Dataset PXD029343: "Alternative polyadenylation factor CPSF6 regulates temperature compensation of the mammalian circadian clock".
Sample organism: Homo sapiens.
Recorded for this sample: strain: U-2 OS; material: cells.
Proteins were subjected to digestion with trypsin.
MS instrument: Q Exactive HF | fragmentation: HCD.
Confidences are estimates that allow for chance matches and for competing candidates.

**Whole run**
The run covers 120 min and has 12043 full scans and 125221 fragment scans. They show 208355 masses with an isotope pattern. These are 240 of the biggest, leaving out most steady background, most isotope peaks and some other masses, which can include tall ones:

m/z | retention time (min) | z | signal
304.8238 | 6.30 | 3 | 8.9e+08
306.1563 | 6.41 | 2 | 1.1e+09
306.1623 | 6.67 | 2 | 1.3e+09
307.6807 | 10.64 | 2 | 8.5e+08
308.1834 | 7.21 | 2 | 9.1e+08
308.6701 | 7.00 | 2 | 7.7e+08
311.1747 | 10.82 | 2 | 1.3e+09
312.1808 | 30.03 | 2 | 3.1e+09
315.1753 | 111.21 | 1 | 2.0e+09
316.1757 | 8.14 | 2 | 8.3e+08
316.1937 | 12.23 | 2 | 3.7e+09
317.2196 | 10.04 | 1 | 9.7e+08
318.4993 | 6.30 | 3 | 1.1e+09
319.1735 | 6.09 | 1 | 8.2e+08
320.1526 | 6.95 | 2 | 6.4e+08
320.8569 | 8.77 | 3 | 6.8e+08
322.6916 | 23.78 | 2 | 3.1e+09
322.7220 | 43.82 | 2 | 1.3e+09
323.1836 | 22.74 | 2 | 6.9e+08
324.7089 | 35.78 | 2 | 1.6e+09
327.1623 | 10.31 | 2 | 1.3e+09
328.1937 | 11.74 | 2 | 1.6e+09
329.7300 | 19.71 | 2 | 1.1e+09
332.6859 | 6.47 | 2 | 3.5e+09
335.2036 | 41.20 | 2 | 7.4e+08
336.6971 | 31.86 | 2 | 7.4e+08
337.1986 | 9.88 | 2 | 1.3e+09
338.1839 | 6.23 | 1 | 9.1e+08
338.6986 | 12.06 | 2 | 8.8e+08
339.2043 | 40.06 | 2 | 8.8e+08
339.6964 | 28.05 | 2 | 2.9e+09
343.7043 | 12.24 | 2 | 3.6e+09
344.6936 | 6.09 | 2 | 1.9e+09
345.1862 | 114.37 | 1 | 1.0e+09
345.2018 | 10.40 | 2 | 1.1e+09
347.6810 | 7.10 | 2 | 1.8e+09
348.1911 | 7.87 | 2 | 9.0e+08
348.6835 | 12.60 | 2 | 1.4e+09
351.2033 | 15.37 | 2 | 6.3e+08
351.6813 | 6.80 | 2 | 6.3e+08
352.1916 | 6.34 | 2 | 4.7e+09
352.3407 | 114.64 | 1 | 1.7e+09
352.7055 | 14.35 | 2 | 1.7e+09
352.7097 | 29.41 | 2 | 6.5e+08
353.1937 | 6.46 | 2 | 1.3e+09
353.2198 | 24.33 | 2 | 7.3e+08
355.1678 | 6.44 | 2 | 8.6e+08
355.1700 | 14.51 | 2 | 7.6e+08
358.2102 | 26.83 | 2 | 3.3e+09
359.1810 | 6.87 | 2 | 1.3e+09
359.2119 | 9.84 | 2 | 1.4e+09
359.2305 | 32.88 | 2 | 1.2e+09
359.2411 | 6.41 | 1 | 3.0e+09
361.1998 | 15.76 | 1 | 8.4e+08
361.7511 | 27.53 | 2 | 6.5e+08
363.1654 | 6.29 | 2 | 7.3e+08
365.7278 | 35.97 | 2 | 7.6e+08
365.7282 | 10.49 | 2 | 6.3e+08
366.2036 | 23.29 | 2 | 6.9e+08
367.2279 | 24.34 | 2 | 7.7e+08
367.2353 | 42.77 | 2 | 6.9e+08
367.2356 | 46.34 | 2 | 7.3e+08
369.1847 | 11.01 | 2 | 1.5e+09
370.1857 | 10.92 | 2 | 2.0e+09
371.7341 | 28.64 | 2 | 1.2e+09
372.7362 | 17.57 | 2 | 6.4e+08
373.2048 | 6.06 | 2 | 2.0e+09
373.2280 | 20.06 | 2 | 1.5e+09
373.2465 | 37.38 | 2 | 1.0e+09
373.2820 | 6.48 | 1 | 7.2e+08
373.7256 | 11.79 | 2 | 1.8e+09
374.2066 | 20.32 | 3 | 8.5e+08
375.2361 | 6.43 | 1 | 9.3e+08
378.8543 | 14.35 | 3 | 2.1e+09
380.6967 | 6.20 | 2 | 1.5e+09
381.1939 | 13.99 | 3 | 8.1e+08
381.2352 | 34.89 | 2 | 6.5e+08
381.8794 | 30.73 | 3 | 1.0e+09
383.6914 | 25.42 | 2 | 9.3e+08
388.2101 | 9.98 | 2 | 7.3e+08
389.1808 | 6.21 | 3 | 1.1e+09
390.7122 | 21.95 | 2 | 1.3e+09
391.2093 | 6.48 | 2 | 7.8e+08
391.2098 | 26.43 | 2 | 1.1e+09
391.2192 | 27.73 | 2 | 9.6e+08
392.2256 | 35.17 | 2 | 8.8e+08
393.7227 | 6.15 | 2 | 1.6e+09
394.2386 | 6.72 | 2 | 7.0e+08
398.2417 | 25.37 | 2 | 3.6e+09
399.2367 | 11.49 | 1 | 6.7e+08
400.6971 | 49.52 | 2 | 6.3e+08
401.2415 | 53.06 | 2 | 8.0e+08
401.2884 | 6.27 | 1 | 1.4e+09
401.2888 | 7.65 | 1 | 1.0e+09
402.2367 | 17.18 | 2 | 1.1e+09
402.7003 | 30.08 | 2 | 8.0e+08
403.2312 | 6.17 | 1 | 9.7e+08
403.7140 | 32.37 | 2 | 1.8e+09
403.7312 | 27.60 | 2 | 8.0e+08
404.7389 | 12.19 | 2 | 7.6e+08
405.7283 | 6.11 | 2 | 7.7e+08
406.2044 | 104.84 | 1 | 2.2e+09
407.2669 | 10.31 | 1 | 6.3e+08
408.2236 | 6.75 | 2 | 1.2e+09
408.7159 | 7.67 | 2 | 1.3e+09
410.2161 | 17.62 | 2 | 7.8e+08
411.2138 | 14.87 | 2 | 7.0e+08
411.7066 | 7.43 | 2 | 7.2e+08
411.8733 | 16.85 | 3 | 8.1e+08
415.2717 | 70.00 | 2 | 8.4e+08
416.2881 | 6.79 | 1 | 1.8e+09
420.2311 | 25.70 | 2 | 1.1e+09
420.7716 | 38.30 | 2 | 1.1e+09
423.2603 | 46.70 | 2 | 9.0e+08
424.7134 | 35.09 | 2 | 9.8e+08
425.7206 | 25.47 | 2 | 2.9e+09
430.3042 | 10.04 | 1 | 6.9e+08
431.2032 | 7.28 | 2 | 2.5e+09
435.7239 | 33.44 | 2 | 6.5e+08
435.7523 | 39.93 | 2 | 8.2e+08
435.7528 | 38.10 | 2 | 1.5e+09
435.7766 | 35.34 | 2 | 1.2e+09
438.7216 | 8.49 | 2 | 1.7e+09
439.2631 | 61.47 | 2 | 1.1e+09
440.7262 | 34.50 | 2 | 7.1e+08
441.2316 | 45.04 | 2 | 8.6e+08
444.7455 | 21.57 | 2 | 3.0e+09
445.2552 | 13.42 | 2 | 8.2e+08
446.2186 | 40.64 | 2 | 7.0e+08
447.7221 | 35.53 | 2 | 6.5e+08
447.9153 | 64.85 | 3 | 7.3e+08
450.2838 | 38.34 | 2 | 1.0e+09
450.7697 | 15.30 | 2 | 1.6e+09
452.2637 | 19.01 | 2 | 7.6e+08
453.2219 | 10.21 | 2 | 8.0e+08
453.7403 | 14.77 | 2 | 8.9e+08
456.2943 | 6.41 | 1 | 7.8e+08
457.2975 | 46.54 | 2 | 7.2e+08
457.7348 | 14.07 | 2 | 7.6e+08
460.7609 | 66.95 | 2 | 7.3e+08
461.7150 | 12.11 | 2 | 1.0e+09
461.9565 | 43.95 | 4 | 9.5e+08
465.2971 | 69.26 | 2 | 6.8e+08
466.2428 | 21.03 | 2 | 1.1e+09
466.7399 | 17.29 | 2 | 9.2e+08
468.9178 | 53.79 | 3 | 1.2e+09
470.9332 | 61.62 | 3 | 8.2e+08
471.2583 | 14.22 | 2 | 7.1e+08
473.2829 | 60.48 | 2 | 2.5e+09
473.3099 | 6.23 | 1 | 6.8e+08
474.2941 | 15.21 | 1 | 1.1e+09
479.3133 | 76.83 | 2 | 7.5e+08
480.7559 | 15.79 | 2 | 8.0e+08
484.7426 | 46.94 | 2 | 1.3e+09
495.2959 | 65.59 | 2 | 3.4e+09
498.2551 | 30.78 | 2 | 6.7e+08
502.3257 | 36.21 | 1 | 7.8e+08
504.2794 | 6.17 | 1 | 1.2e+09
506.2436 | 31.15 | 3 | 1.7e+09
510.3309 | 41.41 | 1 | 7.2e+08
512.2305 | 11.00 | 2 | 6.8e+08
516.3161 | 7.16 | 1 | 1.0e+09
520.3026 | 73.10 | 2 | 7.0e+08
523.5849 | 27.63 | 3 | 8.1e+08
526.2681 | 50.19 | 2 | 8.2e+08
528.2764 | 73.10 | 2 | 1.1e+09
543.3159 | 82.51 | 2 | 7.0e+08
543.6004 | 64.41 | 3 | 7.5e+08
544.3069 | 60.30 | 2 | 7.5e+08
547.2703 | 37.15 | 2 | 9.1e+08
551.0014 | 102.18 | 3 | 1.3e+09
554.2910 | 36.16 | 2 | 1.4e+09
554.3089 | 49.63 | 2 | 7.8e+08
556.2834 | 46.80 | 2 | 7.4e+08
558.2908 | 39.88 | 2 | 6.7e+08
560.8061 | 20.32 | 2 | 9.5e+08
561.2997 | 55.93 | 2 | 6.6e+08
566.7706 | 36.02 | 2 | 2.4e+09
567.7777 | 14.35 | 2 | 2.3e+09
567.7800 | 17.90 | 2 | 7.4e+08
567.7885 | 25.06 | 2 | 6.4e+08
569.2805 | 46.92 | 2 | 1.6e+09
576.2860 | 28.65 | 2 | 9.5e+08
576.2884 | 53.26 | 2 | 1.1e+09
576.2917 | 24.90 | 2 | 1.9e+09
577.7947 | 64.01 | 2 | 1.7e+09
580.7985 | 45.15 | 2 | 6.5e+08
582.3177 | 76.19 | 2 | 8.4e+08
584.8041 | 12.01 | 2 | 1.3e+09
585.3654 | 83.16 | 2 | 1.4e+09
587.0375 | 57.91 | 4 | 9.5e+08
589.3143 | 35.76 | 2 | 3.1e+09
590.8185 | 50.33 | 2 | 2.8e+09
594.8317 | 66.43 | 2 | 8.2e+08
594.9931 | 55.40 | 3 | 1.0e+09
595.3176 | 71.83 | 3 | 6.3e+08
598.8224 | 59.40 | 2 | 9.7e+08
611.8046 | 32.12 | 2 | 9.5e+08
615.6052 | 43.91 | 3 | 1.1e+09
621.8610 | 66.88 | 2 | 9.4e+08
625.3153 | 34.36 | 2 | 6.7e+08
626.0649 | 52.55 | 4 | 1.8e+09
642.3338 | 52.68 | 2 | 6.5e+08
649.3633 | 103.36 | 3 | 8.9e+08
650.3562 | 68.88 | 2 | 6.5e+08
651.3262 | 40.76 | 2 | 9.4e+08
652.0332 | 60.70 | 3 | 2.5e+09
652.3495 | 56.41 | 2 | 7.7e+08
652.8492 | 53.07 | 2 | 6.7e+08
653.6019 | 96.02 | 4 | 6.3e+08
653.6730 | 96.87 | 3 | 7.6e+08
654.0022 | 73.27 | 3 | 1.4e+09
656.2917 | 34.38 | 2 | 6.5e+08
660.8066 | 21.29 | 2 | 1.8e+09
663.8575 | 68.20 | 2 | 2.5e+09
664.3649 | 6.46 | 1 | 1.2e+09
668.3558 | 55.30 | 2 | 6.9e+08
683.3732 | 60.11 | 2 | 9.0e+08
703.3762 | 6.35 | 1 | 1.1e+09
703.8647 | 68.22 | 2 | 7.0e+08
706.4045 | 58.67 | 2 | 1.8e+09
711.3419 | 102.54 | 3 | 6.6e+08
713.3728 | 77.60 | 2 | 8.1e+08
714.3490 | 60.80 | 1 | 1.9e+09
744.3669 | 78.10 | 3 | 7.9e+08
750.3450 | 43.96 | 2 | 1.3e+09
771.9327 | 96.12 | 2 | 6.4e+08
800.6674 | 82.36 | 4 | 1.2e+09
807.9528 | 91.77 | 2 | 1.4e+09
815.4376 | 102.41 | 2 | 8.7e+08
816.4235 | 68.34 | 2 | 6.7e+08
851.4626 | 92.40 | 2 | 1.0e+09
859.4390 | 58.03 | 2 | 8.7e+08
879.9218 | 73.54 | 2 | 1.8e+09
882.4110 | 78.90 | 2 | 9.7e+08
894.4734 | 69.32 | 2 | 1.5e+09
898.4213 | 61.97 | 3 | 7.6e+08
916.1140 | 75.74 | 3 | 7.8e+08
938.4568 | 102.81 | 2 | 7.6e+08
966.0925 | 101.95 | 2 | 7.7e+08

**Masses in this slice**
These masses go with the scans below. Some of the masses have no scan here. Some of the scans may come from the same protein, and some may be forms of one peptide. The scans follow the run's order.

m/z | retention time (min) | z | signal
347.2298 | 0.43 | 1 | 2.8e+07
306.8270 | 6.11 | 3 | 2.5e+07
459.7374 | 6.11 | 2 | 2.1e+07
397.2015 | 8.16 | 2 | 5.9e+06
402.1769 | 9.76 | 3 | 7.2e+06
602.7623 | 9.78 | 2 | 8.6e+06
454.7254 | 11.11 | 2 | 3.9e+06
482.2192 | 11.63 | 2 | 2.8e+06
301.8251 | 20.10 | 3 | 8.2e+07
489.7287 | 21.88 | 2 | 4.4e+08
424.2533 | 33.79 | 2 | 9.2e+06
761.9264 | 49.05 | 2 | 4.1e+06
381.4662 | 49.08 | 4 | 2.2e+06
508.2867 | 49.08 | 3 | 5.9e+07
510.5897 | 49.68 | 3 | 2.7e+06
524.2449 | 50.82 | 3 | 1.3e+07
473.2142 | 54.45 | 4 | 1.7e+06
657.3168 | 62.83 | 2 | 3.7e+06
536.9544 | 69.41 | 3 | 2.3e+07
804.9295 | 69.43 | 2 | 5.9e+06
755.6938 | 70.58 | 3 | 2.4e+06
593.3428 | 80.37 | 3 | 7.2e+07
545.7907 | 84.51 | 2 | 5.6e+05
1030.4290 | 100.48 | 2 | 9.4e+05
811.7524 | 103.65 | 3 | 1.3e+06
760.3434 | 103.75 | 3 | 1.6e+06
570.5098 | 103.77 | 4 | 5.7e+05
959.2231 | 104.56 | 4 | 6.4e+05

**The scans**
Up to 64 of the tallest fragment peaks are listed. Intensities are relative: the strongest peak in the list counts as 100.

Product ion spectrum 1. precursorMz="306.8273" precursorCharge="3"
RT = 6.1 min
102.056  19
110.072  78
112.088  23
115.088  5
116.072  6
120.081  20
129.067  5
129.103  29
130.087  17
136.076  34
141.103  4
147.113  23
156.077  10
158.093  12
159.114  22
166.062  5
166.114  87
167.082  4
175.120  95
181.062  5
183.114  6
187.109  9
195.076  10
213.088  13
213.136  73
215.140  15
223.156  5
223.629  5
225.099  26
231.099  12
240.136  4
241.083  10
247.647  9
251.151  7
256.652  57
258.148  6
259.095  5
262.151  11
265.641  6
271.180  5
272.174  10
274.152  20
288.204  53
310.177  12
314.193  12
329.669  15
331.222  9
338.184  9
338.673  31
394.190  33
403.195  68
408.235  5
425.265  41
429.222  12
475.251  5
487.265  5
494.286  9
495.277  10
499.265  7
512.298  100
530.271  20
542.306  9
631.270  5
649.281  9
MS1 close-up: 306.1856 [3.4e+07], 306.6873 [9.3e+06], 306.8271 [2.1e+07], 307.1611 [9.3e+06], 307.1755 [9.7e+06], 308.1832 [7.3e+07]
Labelled peaks: y1 = 175.12, y2 = 331.22, y2++ = 166.11, y3++ = 223.63, y4++ = 274.15, y5++ = 338.67, y6++ = 403.20, y1-NH3 = 158.09, y2-NH3 = 314.19, y3-NH3 = 429.22, y4-NH3 = 530.27, y4-NH3++ = 265.64, y5-H2O++ = 329.67, y6-H2O++ = 394.19, a2 = 215.14, Imm-E = 102.06, Imm-R-NH3 = 112.09
Rank 1: LEETDRR (high, 99%)
Protein: Glutamine--tRNA ligase (QARS1, P47897)

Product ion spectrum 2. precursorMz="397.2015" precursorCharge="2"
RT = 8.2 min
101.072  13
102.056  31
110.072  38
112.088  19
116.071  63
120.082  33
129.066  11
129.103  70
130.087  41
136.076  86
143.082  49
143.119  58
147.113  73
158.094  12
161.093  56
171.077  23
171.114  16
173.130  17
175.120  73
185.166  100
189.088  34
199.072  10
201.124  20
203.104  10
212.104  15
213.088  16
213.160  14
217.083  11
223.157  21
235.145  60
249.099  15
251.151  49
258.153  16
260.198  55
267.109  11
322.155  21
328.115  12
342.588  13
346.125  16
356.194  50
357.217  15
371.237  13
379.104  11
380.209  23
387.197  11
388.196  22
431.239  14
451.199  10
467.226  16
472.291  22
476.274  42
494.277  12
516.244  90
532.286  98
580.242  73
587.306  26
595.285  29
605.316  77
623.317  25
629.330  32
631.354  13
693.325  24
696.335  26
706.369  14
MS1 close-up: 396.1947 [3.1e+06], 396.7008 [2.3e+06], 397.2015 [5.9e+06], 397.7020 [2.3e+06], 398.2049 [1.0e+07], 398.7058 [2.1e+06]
Labelled peaks: y1 = 147.11, y2 = 260.20, y4 = 476.27, y5 = 605.32, y6 = 706.37, b2 = 189.09, y1-H2O = 129.10, y1-NH3 = 130.09, y5-H2O = 587.31, b2-H2O = 171.08, a2 = 161.09, precursor-H2O++ = 388.20, internal ESE-H2O = 328.12, internal ESE = 346.13, Imm-E = 102.06
Rank 1: STESELK (high, 98%)
Protein: DNA repair protein RAD50 (RAD50, Q92878)

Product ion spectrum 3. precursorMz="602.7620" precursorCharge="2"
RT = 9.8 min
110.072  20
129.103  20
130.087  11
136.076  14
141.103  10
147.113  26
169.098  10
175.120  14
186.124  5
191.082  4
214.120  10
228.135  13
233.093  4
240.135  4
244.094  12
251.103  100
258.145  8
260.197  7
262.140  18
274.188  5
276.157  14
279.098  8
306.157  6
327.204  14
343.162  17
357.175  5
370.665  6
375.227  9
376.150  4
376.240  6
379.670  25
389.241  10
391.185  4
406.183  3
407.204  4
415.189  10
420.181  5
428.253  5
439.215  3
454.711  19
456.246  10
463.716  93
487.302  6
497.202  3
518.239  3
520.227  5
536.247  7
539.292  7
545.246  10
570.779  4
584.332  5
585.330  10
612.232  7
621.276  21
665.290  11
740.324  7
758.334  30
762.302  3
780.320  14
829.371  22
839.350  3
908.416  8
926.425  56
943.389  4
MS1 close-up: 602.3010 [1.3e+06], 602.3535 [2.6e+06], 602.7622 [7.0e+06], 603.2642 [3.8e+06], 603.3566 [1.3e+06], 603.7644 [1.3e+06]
Labelled peaks: y1 = 147.11, y2 = 262.14, y3 = 391.19, y4 = 520.23, y5 = 621.28, y6 = 758.33, y6++ = 379.67, y7 = 829.37, y7++ = 415.19, y8 = 926.43, y8++ = 463.72, y9++ = 545.25, b2 = 279.10, b3 = 376.15, b8 = 943.39, y1-H2O = 129.10, y1-NH3 = 130.09, y6-H2O = 740.32, y6-H2O++ = 370.67, y7-H2O++ = 406.18, y8-H2O = 908.42, y8-H2O++ = 454.71, y9-H2O++ = 536.25, a2 = 251.10, internal PA-CO = 141.10, internal PA = 169.10, internal PAH = 306.16, internal PAHT = 407.20, internal HTEE = 497.20, internal PAHTEE = 665.29, Imm-H = 110.07, Imm-Y = 136.08
Rank 1: DYPAHTEEDK (high, 99%)
Protein: Regulator of microtubule dynamics protein 1 (RMDN1, Q96DB5)

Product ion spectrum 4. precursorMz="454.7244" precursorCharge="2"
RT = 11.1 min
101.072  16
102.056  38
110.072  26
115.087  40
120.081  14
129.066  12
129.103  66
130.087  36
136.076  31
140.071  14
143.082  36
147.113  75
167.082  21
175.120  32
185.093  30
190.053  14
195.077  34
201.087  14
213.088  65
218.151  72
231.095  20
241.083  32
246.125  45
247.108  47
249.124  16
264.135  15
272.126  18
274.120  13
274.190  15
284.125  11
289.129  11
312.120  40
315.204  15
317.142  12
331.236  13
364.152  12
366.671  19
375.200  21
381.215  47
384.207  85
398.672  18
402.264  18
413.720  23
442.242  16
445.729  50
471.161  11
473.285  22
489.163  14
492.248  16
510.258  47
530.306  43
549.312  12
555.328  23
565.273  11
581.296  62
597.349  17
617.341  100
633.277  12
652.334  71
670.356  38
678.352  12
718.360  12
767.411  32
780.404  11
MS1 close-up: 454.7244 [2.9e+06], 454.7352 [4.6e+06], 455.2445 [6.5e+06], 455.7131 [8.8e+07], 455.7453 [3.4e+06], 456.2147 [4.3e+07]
Labelled peaks: y1 = 147.11, y2 = 218.15, y3 = 331.24, y5 = 549.31, y6 = 678.35, b2 = 231.10, y1-H2O = 129.10, y1-NH3 = 130.09, b2-H2O = 213.09, b4-H2O = 489.16, a1 = 102.06
Rank 1: ETEM(ox)ALAK (high, 99%)
Protein: Microtubule-associated protein 4 (MAP4, P27816)

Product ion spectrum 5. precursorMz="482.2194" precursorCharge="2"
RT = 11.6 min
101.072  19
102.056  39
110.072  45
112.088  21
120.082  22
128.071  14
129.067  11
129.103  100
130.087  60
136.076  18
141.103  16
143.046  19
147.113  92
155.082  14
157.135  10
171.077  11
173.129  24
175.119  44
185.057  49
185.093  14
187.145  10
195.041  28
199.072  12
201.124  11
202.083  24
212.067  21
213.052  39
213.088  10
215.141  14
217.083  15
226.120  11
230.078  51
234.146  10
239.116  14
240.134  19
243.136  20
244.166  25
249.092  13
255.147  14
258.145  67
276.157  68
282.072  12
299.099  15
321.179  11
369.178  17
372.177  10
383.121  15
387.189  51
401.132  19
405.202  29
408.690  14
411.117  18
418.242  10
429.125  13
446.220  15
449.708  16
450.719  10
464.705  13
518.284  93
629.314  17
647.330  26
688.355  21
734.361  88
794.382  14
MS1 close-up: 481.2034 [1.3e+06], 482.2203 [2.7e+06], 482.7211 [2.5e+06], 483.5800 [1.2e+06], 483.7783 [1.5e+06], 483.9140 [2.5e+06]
Labelled peaks: y1 = 147.11, y2 = 276.16, y3 = 405.20, y4 = 518.28, y5 = 647.33, y6 = 734.36, b2 = 230.08, y1-H2O = 129.10, y1-NH3 = 130.09, y2-H2O = 258.15, y3-H2O = 387.19, y5-H2O = 629.31, b2-H2O = 212.07, b2-NH3 = 213.05, b3-H2O = 299.10, b4-NH3 = 429.13, a2 = 202.08, internal SE-H2O = 199.07, internal EL-CO = 215.14, internal SE = 217.08, internal EL = 243.14, internal ELE = 372.18, Imm-E = 102.06
Rank 1: DNSELEEK (high, 99%)
Protein: DNA repair protein RAD50 (RAD50, Q92878)

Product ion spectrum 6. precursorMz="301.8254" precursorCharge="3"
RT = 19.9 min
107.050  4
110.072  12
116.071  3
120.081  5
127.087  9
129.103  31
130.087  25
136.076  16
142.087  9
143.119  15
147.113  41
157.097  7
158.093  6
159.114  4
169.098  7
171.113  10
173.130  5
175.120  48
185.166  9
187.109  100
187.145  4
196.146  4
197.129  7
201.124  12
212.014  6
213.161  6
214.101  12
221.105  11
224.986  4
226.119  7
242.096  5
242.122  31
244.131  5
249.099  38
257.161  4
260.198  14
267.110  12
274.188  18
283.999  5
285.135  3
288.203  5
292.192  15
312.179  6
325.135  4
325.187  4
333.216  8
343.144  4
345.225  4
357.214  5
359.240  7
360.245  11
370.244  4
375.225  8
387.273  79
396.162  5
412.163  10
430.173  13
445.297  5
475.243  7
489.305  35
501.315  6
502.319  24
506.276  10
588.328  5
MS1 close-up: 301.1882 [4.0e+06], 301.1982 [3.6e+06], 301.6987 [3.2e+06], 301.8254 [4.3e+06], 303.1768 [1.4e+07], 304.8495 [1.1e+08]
Labelled peaks: y1 = 175.12, y2 = 312.18, y3 = 475.24, y4 = 588.33, b2 = 201.12, y1-NH3 = 158.09, a2 = 173.13, Imm-H = 110.07, Imm-Y = 136.08
Rank 1: LSDLYHR (medium, 75%) / EHYVDLK (very low, 10%)
Different peptides fit this precursor.
Protein: Vacuolar fusion protein MON1 homolog B (MON1B, Q7L1V2), if the peptide is right

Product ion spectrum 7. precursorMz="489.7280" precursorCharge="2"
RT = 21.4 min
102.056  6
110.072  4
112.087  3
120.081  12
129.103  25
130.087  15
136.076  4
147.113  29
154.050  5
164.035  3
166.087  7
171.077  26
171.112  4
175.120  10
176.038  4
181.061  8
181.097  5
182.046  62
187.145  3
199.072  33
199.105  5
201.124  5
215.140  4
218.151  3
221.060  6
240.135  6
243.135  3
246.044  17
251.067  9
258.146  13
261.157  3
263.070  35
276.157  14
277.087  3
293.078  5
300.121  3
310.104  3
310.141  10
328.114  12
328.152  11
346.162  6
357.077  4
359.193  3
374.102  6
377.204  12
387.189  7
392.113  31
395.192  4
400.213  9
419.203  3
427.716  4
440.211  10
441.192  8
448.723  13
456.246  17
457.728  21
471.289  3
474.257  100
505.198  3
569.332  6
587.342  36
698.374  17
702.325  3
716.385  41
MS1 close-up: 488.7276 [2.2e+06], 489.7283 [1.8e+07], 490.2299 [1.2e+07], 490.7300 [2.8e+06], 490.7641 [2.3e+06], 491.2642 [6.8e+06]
Labelled peaks: y1 = 147.11, y2 = 276.16, y3 = 377.20, y4 = 474.26, y5 = 587.34, y6 = 716.39, b2 = 263.07, b3 = 392.11, b4 = 505.20, y1-H2O = 129.10, y1-NH3 = 130.09, y2-H2O = 258.15, y3-H2O = 359.19, y4-H2O = 456.25, y5-H2O = 569.33, y6-H2O = 698.37, b2-CH4SO = 199.07, b3-CH4SO = 328.11, b3-H2O = 374.10, precursor-CH4SO++ = 457.73, internal EL-CO = 215.14, internal EL = 243.14, internal M(ox)E = 277.09, internal PTE-H2O = 310.14, internal PTE = 328.15, Imm-E = 102.06
Rank 1: DM(ox)ELPTEK (high, 99%)
Protein: Microtubule-associated protein 4 (MAP4, P27816)

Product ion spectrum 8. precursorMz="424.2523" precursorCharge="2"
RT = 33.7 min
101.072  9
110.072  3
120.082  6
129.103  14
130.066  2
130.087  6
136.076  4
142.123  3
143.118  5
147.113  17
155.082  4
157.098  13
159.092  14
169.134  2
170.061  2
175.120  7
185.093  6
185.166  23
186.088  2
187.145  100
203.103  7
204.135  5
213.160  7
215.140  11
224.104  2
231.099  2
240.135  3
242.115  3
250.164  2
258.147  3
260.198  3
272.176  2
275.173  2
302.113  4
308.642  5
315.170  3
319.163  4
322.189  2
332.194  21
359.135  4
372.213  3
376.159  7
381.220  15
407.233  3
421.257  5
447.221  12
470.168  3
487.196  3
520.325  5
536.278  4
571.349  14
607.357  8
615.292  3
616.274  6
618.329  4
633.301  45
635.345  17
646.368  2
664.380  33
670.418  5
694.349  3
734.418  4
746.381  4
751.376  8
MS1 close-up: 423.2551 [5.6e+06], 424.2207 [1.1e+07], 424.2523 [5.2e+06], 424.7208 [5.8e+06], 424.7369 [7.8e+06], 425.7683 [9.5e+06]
Labelled peaks: y1 = 147.11, y2 = 260.20, y3 = 407.23, y4 = 536.28, y5 = 635.35, y6 = 734.42, b2 = 213.16, y1-H2O = 129.10, y1-NH3 = 130.09, y5-CH4SO = 571.35, y6-CH4SO = 670.42, a2 = 185.17
Rank 1: IVVEM(ox)IK (high, 99%)
Protein: Exportin-5 (XPO5, Q9HAV4)

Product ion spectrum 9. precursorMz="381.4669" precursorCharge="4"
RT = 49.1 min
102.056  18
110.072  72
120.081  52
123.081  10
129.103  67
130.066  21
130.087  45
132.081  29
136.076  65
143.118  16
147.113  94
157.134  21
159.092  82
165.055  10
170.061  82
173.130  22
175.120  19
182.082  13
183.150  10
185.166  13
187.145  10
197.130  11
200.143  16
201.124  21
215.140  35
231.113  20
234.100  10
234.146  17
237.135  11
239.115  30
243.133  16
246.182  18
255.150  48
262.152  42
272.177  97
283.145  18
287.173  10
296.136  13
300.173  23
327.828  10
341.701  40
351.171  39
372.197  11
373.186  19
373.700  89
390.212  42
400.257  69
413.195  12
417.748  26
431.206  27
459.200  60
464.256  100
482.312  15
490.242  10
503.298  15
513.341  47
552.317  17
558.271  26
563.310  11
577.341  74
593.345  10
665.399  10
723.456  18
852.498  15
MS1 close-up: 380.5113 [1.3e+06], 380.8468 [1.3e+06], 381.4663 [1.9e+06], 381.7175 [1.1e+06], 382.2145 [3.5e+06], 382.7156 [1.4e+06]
Labelled peaks: y1 = 147.11, y2 = 246.18, y3++ = 173.13, y4 = 482.31, y6 = 723.46, y7 = 852.50, b2 = 239.12, b3 = 296.14, b4 = 459.20, b5 = 558.27, y1-H2O = 129.10, y1-NH3 = 130.09, y5-NH3 = 593.35, y7-H2O++ = 417.75, a4 = 431.21, Imm-E = 102.06, Imm-H = 110.07, Imm-Y = 136.08
Rank 1: HTGYVIELQHVVK (high, 99%)
Protein: Glutamine--tRNA ligase (QARS1, P47897)

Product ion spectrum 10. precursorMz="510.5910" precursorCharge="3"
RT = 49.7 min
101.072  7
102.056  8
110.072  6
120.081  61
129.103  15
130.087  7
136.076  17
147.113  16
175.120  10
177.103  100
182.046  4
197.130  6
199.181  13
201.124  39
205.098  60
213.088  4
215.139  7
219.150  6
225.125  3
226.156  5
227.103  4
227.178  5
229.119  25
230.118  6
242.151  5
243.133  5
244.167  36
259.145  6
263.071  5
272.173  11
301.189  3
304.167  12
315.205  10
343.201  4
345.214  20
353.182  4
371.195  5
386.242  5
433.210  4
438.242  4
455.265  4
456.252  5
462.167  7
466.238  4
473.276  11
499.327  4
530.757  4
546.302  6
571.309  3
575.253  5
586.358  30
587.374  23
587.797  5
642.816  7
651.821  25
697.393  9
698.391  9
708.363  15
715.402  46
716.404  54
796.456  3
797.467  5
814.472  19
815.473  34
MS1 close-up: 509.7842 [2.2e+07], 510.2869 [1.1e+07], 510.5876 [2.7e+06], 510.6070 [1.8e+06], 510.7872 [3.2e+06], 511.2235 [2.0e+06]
Labelled peaks: y1 = 147.11, y3 = 315.21, y4 = 386.24, y5 = 499.33, b2 = 263.07, b4 = 462.17, b5 = 575.25, y1-H2O = 129.10, y1-NH3 = 130.09, y2-NH3 = 201.12, Imm-Q = 101.07, Imm-E = 102.06
Rank 1: DM(ox)AQLPETEIAPAK (medium, 80%) / DM(ox)AQLPETEIAAPK (very low, 10%)
Two adjacent residues could be the other way round.
Protein: Microtubule-associated protein 4 (MAP4, P27816), if the peptide is right
Probable co-eluting peptide: GFVEIQTPK [z=2] - b2 = 205.10, y2 = 244.17, b3 = 304.17, y3 = 345.21, b4 = 433.21, y4 = 473.28, y5 = 586.36, y6 = 715.40, y7 = 814.47

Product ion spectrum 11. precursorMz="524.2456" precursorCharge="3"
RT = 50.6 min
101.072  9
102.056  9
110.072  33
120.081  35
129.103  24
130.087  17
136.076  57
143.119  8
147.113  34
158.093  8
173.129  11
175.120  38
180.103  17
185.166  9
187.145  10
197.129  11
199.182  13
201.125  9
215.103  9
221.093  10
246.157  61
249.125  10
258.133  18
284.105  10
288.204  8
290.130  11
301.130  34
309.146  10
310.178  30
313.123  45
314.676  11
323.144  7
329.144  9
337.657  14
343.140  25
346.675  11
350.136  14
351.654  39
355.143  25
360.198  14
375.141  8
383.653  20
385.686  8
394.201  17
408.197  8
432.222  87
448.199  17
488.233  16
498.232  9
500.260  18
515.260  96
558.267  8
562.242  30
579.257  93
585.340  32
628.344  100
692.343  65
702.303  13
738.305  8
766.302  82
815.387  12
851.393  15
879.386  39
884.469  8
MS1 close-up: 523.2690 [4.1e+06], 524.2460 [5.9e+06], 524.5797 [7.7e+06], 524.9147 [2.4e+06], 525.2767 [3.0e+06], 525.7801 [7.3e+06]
Labelled peaks: y1 = 175.12, y2 = 246.16, y4 = 432.22, y5 = 579.26, y5++ = 290.13, y6 = 692.34, y6++ = 346.68, b2 = 301.13, b3 = 448.20, b4 = 562.24, b5++ = 355.14, b6 = 766.30, b6++ = 383.65, b7 = 879.39, y1-NH3 = 158.09, y5-CH4SO = 515.26, y5-CH4SO++ = 258.13, y6-CH4SO = 628.34, y6-CH4SO++ = 314.68, b6-CH4SO = 702.30, b6-NH3++ = 375.14, b7-CH4SO = 815.39, a6 = 738.31, a7 = 851.39, Imm-E = 102.06, Imm-H = 110.07, Imm-F = 120.08, Imm-Y = 136.08
Rank 1: YHFNM(ox)GLLM(ox)GEAR (high, 99%)
Protein: Glutamine--tRNA ligase (QARS1, P47897)

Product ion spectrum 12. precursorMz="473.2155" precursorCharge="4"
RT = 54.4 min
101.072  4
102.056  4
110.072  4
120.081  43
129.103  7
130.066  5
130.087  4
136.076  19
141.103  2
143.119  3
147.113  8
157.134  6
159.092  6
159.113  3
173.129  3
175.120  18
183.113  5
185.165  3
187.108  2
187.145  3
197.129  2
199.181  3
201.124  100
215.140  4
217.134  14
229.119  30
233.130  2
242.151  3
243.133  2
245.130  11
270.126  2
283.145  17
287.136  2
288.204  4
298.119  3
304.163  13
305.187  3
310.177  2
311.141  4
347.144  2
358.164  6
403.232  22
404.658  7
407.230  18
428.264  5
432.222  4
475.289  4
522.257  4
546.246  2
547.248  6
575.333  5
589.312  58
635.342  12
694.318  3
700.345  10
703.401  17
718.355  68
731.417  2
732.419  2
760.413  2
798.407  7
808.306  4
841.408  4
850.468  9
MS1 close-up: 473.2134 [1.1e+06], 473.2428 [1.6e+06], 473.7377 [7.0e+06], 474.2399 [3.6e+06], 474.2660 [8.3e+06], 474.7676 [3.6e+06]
Labelled peaks: y1 = 175.12, y2 = 304.16, y3 = 432.22, y4 = 547.25, y5 = 694.32, b5 = 546.25, b6++ = 347.14, b7 = 808.31, b7++ = 404.66, y2-NH3 = 287.14, Imm-Q = 101.07, Imm-E = 102.06, Imm-H = 110.07, Imm-F = 120.08
Rank 1: HHGDVM(ox)DLQFFDQER (high, 99%)
Protein: Nucleoporin Nup43 (NUP43, Q8NFH3)
Probable co-eluting peptide: FYIDPYK [z=2] - y1 = 147.11, y2 = 310.18, b2 = 311.14, y3 = 407.23, y4 = 522.26, y5 = 635.34, y6 = 798.41

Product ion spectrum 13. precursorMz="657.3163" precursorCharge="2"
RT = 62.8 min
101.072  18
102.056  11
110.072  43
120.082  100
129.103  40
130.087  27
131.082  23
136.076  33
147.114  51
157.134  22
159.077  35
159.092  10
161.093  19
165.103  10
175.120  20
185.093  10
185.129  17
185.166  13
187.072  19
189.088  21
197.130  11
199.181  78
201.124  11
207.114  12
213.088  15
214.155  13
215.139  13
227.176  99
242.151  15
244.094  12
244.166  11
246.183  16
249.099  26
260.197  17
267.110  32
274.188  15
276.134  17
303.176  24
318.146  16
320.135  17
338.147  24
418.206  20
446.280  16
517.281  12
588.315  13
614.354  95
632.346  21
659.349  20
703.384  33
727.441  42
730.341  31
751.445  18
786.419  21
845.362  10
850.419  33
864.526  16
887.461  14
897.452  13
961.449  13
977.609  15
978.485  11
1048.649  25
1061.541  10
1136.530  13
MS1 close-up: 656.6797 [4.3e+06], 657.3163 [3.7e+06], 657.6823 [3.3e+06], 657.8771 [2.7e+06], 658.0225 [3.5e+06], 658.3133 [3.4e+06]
Labelled peaks: y1 = 147.11, y2 = 260.20, y3 = 446.28, y5 = 632.35, y6 = 703.38, y7 = 850.42, y8 = 978.49, b2 = 189.09, y1-H2O = 129.10, y1-NH3 = 130.09, y7-CH4SO = 786.42, y8-NH3 = 961.45, b3-H2O = 318.15, a2 = 161.09, Imm-Q = 101.07, Imm-E = 102.06, Imm-F = 120.08, Imm-W = 159.09
Rank 1: TSFQM(ox)AGEWLK (high, 99%)
Protein: Exportin-5 (XPO5, Q9HAV4)
Probable co-eluting peptide: EHALLAYTLGVK [z=2] - y2 = 246.18, b2 = 267.11, b3 = 338.15, y7 = 751.45, y8 = 864.53, y9 = 977.61, y10 = 1048.65

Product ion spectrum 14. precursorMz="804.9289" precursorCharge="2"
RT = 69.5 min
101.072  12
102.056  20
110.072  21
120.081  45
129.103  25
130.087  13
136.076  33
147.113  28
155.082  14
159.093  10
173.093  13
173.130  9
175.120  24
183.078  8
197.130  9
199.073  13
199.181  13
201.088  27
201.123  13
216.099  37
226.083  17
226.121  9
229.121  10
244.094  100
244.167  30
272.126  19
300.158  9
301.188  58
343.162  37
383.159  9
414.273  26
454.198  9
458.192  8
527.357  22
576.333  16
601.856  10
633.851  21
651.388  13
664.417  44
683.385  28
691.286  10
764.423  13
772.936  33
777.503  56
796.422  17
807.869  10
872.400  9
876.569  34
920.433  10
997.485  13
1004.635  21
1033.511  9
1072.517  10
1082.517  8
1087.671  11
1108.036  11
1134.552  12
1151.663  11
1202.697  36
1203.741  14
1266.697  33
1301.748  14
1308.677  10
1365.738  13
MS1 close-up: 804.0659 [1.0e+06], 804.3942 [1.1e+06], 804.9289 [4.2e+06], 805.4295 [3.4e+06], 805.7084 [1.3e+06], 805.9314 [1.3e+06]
Labelled peaks: y1 = 147.11, y2 = 244.17, y3 = 301.19, y4 = 414.27, y5 = 527.36, y6 = 664.42, y7 = 777.50, y8 = 876.57, y9 = 1004.64, y10 = 1151.66, y10++ = 576.33, y11 = 1266.70, y11++ = 633.85, y12++ = 683.39, b2 = 244.09, b3 = 343.16, b4 = 458.19, b11 = 1308.68, y1-H2O = 129.10, y1-NH3 = 130.09, y10-CH4SO = 1087.67, y11-CH4SO = 1202.70, y11-CH4SO++ = 601.86, y12-CH4SO++ = 651.39, b2-H2O = 226.08, a2 = 216.10, precursor-NH3++ = 796.42, internal GP = 155.08, internal EV-CO = 201.12, internal EV = 229.12, Imm-Q = 101.07, Imm-E = 102.06, Imm-H = 110.07
Rank 1: NEVDM(ox)QVLHLLGPK (high, 99%)
Protein: Glutamine--tRNA ligase (QARS1, P47897)

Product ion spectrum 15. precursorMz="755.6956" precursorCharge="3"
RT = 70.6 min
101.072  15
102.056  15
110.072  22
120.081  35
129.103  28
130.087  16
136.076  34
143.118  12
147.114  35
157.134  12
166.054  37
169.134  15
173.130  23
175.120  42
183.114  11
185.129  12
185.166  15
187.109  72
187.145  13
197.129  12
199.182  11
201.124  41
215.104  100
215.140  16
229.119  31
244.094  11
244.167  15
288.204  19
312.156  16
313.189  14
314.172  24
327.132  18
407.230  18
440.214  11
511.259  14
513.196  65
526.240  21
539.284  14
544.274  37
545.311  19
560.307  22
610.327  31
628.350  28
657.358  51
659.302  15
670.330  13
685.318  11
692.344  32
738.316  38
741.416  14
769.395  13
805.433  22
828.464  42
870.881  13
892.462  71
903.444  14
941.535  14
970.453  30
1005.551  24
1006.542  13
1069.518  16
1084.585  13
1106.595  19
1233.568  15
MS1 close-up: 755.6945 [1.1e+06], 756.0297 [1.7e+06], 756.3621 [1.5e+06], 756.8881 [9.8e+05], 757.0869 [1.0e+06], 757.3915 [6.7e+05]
Labelled peaks: y1 = 175.12, y2 = 288.20, y4 = 545.31, y5 = 692.34, y6 = 805.43, y7 = 892.46, y8 = 1005.55, y9 = 1106.60, b2 = 215.10, b3 = 314.17, y5-CH4SO = 628.35, y7-CH4SO = 828.46, a2 = 187.11, Imm-Q = 101.07, Imm-E = 102.06
Rank 1: DVVEN(deam)GETADQTLSLM(ox)EQLR (medium, 80%) / DVVENGETADQTLSLM(ox)EQLR picked at isotope +1 (very low, 5%)
The extra dalton could be deamidation or an isotope peak.
Protein: Glutamine--tRNA ligase (QARS1, P47897)

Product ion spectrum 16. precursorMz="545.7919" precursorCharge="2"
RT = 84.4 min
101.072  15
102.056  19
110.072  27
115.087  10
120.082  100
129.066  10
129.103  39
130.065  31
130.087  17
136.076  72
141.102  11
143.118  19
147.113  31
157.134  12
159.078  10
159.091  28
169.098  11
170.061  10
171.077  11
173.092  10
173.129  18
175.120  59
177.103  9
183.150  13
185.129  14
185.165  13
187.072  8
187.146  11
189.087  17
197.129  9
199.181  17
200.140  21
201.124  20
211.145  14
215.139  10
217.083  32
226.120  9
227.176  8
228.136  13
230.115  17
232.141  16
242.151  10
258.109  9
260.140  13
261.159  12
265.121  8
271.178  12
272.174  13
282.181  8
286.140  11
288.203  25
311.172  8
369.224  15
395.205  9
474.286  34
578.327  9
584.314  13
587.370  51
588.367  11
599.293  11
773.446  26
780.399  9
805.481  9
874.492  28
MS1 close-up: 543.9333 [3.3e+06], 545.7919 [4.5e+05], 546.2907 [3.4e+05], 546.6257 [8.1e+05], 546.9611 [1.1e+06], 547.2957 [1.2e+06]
Labelled peaks: y1 = 175.12, y2 = 288.20, y3 = 474.29, y4 = 587.37, y5 = 773.45, y6 = 874.49, b2 = 217.08, y2-NH3 = 271.18, b5-H2O = 599.29, a2 = 189.09, Imm-W = 159.09
Rank 1: TDTWLWLR (high, 99%)
Protein: Integrator complex subunit 10 (INTS10, Q9NVR2)

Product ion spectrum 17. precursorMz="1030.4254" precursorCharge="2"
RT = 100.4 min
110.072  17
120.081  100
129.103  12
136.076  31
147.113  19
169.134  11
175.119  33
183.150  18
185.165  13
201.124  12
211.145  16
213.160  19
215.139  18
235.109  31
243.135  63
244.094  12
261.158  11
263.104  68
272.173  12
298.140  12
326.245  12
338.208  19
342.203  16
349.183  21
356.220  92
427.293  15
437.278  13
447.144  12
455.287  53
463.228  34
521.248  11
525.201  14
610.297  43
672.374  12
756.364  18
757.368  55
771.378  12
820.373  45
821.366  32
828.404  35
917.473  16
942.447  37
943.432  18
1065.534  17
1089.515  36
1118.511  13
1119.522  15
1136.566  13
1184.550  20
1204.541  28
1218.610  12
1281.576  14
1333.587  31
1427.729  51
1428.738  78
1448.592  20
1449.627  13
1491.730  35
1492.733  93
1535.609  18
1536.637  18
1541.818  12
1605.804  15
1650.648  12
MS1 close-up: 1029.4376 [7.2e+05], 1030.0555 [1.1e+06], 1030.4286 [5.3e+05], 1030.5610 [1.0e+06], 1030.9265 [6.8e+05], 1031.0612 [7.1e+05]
Labelled peaks: y1 = 175.12, y3 = 349.18, y4 = 463.23, y5 = 610.30, y6 = 757.37, y7 = 828.40, y8 = 942.45, y9 = 1089.52, y10 = 1204.54, y11 = 1333.59, b2 = 263.10, b4 = 525.20, a2 = 235.11, Imm-F = 120.08
Rank 1: FDFDSDEDFNAFFNSSR (high, 99%)
Protein: Exportin-5 (XPO5, Q9HAV4)

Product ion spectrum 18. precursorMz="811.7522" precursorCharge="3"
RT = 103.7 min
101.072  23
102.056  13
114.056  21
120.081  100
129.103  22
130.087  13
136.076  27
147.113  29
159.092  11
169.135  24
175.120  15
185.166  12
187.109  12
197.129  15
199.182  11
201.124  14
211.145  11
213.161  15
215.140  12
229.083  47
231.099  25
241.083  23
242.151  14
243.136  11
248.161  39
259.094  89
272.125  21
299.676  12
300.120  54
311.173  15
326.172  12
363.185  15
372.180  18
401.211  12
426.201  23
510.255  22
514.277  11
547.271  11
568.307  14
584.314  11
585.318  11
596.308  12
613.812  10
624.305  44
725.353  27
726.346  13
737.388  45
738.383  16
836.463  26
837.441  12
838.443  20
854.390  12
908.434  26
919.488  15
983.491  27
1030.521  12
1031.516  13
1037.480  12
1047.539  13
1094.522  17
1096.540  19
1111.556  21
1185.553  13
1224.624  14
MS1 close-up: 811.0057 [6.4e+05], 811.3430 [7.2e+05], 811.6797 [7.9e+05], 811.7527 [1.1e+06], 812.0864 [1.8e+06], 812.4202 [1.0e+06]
Labelled peaks: y1 = 147.11, y2 = 248.16, y3 = 363.19, y4 = 510.26, y5 = 624.31, y6 = 737.39, y7 = 836.46, y8 = 983.49, y9 = 1111.56, y10 = 1224.62, y18++ = 1031.52, b2 = 259.09, b3 = 372.18, b5 = 568.31, b8 = 854.39, y1-H2O = 129.10, y1-NH3 = 130.09, y8-CH4SO = 919.49, y9-NH3 = 1094.52, y9-H2O++ = 547.27, b2-H2O = 241.08, a1 = 102.06, a2 = 231.10, internal PV-CO = 169.14, internal VL-CO = 185.17, internal PV = 197.13, internal IP = 211.15, internal VL = 213.16, internal EI-CO = 215.14, internal LQ = 242.15, internal EI = 243.14, internal PVN = 311.17, internal PVND = 426.20, internal PVNDGI = 596.31, Imm-Q = 101.07, Imm-F = 120.08
Rank 1: EEIPVNDGIELLQM(ox)VLNFDTK (high, 99%)
Protein: Exportin-5 (XPO5, Q9HAV4)

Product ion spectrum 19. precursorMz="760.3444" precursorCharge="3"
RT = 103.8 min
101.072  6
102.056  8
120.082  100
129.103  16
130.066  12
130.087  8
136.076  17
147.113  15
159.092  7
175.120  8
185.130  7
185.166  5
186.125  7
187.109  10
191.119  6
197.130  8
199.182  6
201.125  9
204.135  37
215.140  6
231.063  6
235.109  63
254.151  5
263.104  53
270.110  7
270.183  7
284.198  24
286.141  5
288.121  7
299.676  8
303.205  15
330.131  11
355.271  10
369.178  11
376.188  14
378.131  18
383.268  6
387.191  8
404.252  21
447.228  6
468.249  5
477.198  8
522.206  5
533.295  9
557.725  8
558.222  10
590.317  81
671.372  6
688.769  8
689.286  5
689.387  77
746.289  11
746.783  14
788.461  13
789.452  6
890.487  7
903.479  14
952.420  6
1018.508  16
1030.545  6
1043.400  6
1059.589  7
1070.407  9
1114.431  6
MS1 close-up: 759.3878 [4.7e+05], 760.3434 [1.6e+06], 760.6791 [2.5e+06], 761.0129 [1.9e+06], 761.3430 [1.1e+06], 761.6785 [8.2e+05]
Labelled peaks: y1 = 147.11, y2 = 204.14, y3 = 303.21, y4 = 404.25, y5 = 533.30, y6 = 590.32, y7 = 689.39, y8 = 788.46, y9 = 903.48, y10 = 1018.51, y18++ = 952.42, b2 = 263.10, b3 = 376.19, b4 = 447.23, b9 = 1043.40, b10 = 1114.43, y1-H2O = 129.10, y1-NH3 = 130.09, y2-H2O = 186.13, y2-NH3 = 187.11, y7-H2O = 671.37, a2 = 235.11, internal IA = 185.13, internal TL-H2O = 197.13, internal TV = 201.13, internal TL = 215.14, internal DD = 231.06, internal GET-H2O = 270.11, internal VGE = 286.14, internal GET = 288.12, internal DDV = 330.13, internal FDD = 378.13, internal VGET = 387.19, internal FDDV = 477.20, Imm-E = 102.06, Imm-F = 120.08
Rank 1: DFIATLEAEAFDDVVGETVGK plus an iron(III) ion in place of three protons (+52.911 Da), site not determined (fairly high, 90%)
Protein: Microtubule-associated protein 4 (MAP4, P27816)

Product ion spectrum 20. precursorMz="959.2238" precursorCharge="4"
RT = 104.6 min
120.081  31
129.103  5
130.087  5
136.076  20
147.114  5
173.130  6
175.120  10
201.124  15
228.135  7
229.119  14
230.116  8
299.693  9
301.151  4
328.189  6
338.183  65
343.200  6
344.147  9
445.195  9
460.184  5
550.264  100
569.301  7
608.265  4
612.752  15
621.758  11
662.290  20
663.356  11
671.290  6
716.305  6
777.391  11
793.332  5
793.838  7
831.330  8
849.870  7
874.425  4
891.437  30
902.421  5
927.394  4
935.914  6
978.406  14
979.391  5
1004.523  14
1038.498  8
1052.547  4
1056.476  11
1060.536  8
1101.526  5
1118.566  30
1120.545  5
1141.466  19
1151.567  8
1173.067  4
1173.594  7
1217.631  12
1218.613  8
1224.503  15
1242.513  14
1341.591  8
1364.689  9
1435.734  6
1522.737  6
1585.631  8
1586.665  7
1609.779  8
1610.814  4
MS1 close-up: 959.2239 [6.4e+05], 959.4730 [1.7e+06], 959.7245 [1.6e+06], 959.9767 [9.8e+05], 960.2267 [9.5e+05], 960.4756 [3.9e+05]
Labelled peaks: y1 = 175.12, y2 = 338.18, y4 = 550.26, y5 = 663.36, y6 = 777.39, y7 = 891.44, y8 = 1004.52, y9 = 1118.57, y10 = 1217.63, y11 = 1364.69, y12 = 1435.73, y14 = 1609.78, b5 = 460.18, b7 = 716.31, b8 = 831.33, b9 = 978.41, b10 = 1141.47, b11 = 1242.51, b12 = 1341.59, b14 = 1585.63, y9-NH3 = 1101.53, y21-H2O++ = 1173.59, b11-H2O = 1224.50, internal TV-CO = 173.13, internal TV = 201.12, internal NL = 228.14, internal VE = 229.12, internal TQ = 230.12, internal ATQ = 301.15, internal TQL = 343.20, internal VED = 344.15, internal TVED = 445.20, Imm-F = 120.08, Imm-Y = 136.08
Rank 1: AGPSM(ox)QQDFYTVEDLATQLLSSAFVNLNNIPDYR (high, 99%)
Protein: Exportin-5 (XPO5, Q9HAV4)

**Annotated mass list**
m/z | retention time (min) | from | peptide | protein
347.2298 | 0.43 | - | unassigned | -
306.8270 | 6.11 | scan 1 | LEETDRR | QARS1
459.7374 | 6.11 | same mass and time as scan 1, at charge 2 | LEETDRR | QARS1
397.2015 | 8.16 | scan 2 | STESELK | RAD50
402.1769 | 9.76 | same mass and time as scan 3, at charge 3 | DYPAHTEEDK | RMDN1
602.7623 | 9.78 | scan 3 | DYPAHTEEDK | RMDN1
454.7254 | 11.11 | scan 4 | ETEM(ox)ALAK | MAP4
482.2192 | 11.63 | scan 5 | DNSELEEK | RAD50
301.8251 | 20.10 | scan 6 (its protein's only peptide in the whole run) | LSDLYHR (uncertain) | MON1B, if the peptide is right (rests on one peptide)
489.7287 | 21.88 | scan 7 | DM(ox)ELPTEK | MAP4
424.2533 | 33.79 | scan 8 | IVVEM(ox)IK | XPO5
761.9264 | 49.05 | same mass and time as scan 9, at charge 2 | HTGYVIELQHVVK | QARS1
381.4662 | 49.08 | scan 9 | HTGYVIELQHVVK | QARS1
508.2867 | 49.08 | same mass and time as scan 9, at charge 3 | HTGYVIELQHVVK | QARS1
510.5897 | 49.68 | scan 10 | DM(ox)AQLPETEIAPAK (uncertain) | MAP4, if the peptide is right
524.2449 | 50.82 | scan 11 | YHFNM(ox)GLLM(ox)GEAR | QARS1
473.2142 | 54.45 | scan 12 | HHGDVM(ox)DLQFFDQER | NUP43
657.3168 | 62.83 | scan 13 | TSFQM(ox)AGEWLK | XPO5
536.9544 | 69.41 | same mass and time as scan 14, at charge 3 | NEVDM(ox)QVLHLLGPK | QARS1
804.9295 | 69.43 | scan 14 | NEVDM(ox)QVLHLLGPK | QARS1
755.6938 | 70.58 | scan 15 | DVVEN(deam)GETADQTLSLM(ox)EQLR (uncertain) | QARS1
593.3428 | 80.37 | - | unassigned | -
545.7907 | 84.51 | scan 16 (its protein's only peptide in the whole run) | TDTWLWLR | INTS10 (rests on one peptide)
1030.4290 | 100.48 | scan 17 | FDFDSDEDFNAFFNSSR | XPO5
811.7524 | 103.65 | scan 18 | EEIPVNDGIELLQM(ox)VLNFDTK | XPO5
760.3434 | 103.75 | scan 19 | DFIATLEAEAFDDVVGETVGK plus an iron(III) ion in place of three protons (+52.911 Da), site not determined | MAP4
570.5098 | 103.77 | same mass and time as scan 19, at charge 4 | DFIATLEAEAFDDVVGETVGK and an iron(III) ion in place of three protons (+52.911 Da), position not fixed by the fragments | MAP4
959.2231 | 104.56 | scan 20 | AGPSM(ox)QQDFYTVEDLATQLLSSAFVNLNNIPDYR | XPO5

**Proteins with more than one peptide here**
- Scans 1, 9, 11, 14 and 15: 5 peptides of Glutamine--tRNA ligase (QARS1, P47897). These scans cover residues 142-154, 167-180, 196-202, 206-225 and 640-652 of its 775 residues.
- Scans 2 and 5: 2 peptides of DNA repair protein RAD50 (RAD50, Q92878). These scans cover residues 285-292 and 714-720 of its 1312 residues.
- Scans 4, 7 and 19: 3 peptides of Microtubule-associated protein 4 (MAP4, P27816). These scans cover residues 24-44, 255-262 and 305-312 of its 1152 residues. Scan 10 may belong here too.
- Scans 8, 13, 17, 18 and 20: 5 peptides of Exportin-5 (XPO5, Q9HAV4). These scans cover residues 119-125, 424-440, 457-467, 524-544 and 854-887 of its 1204 residues.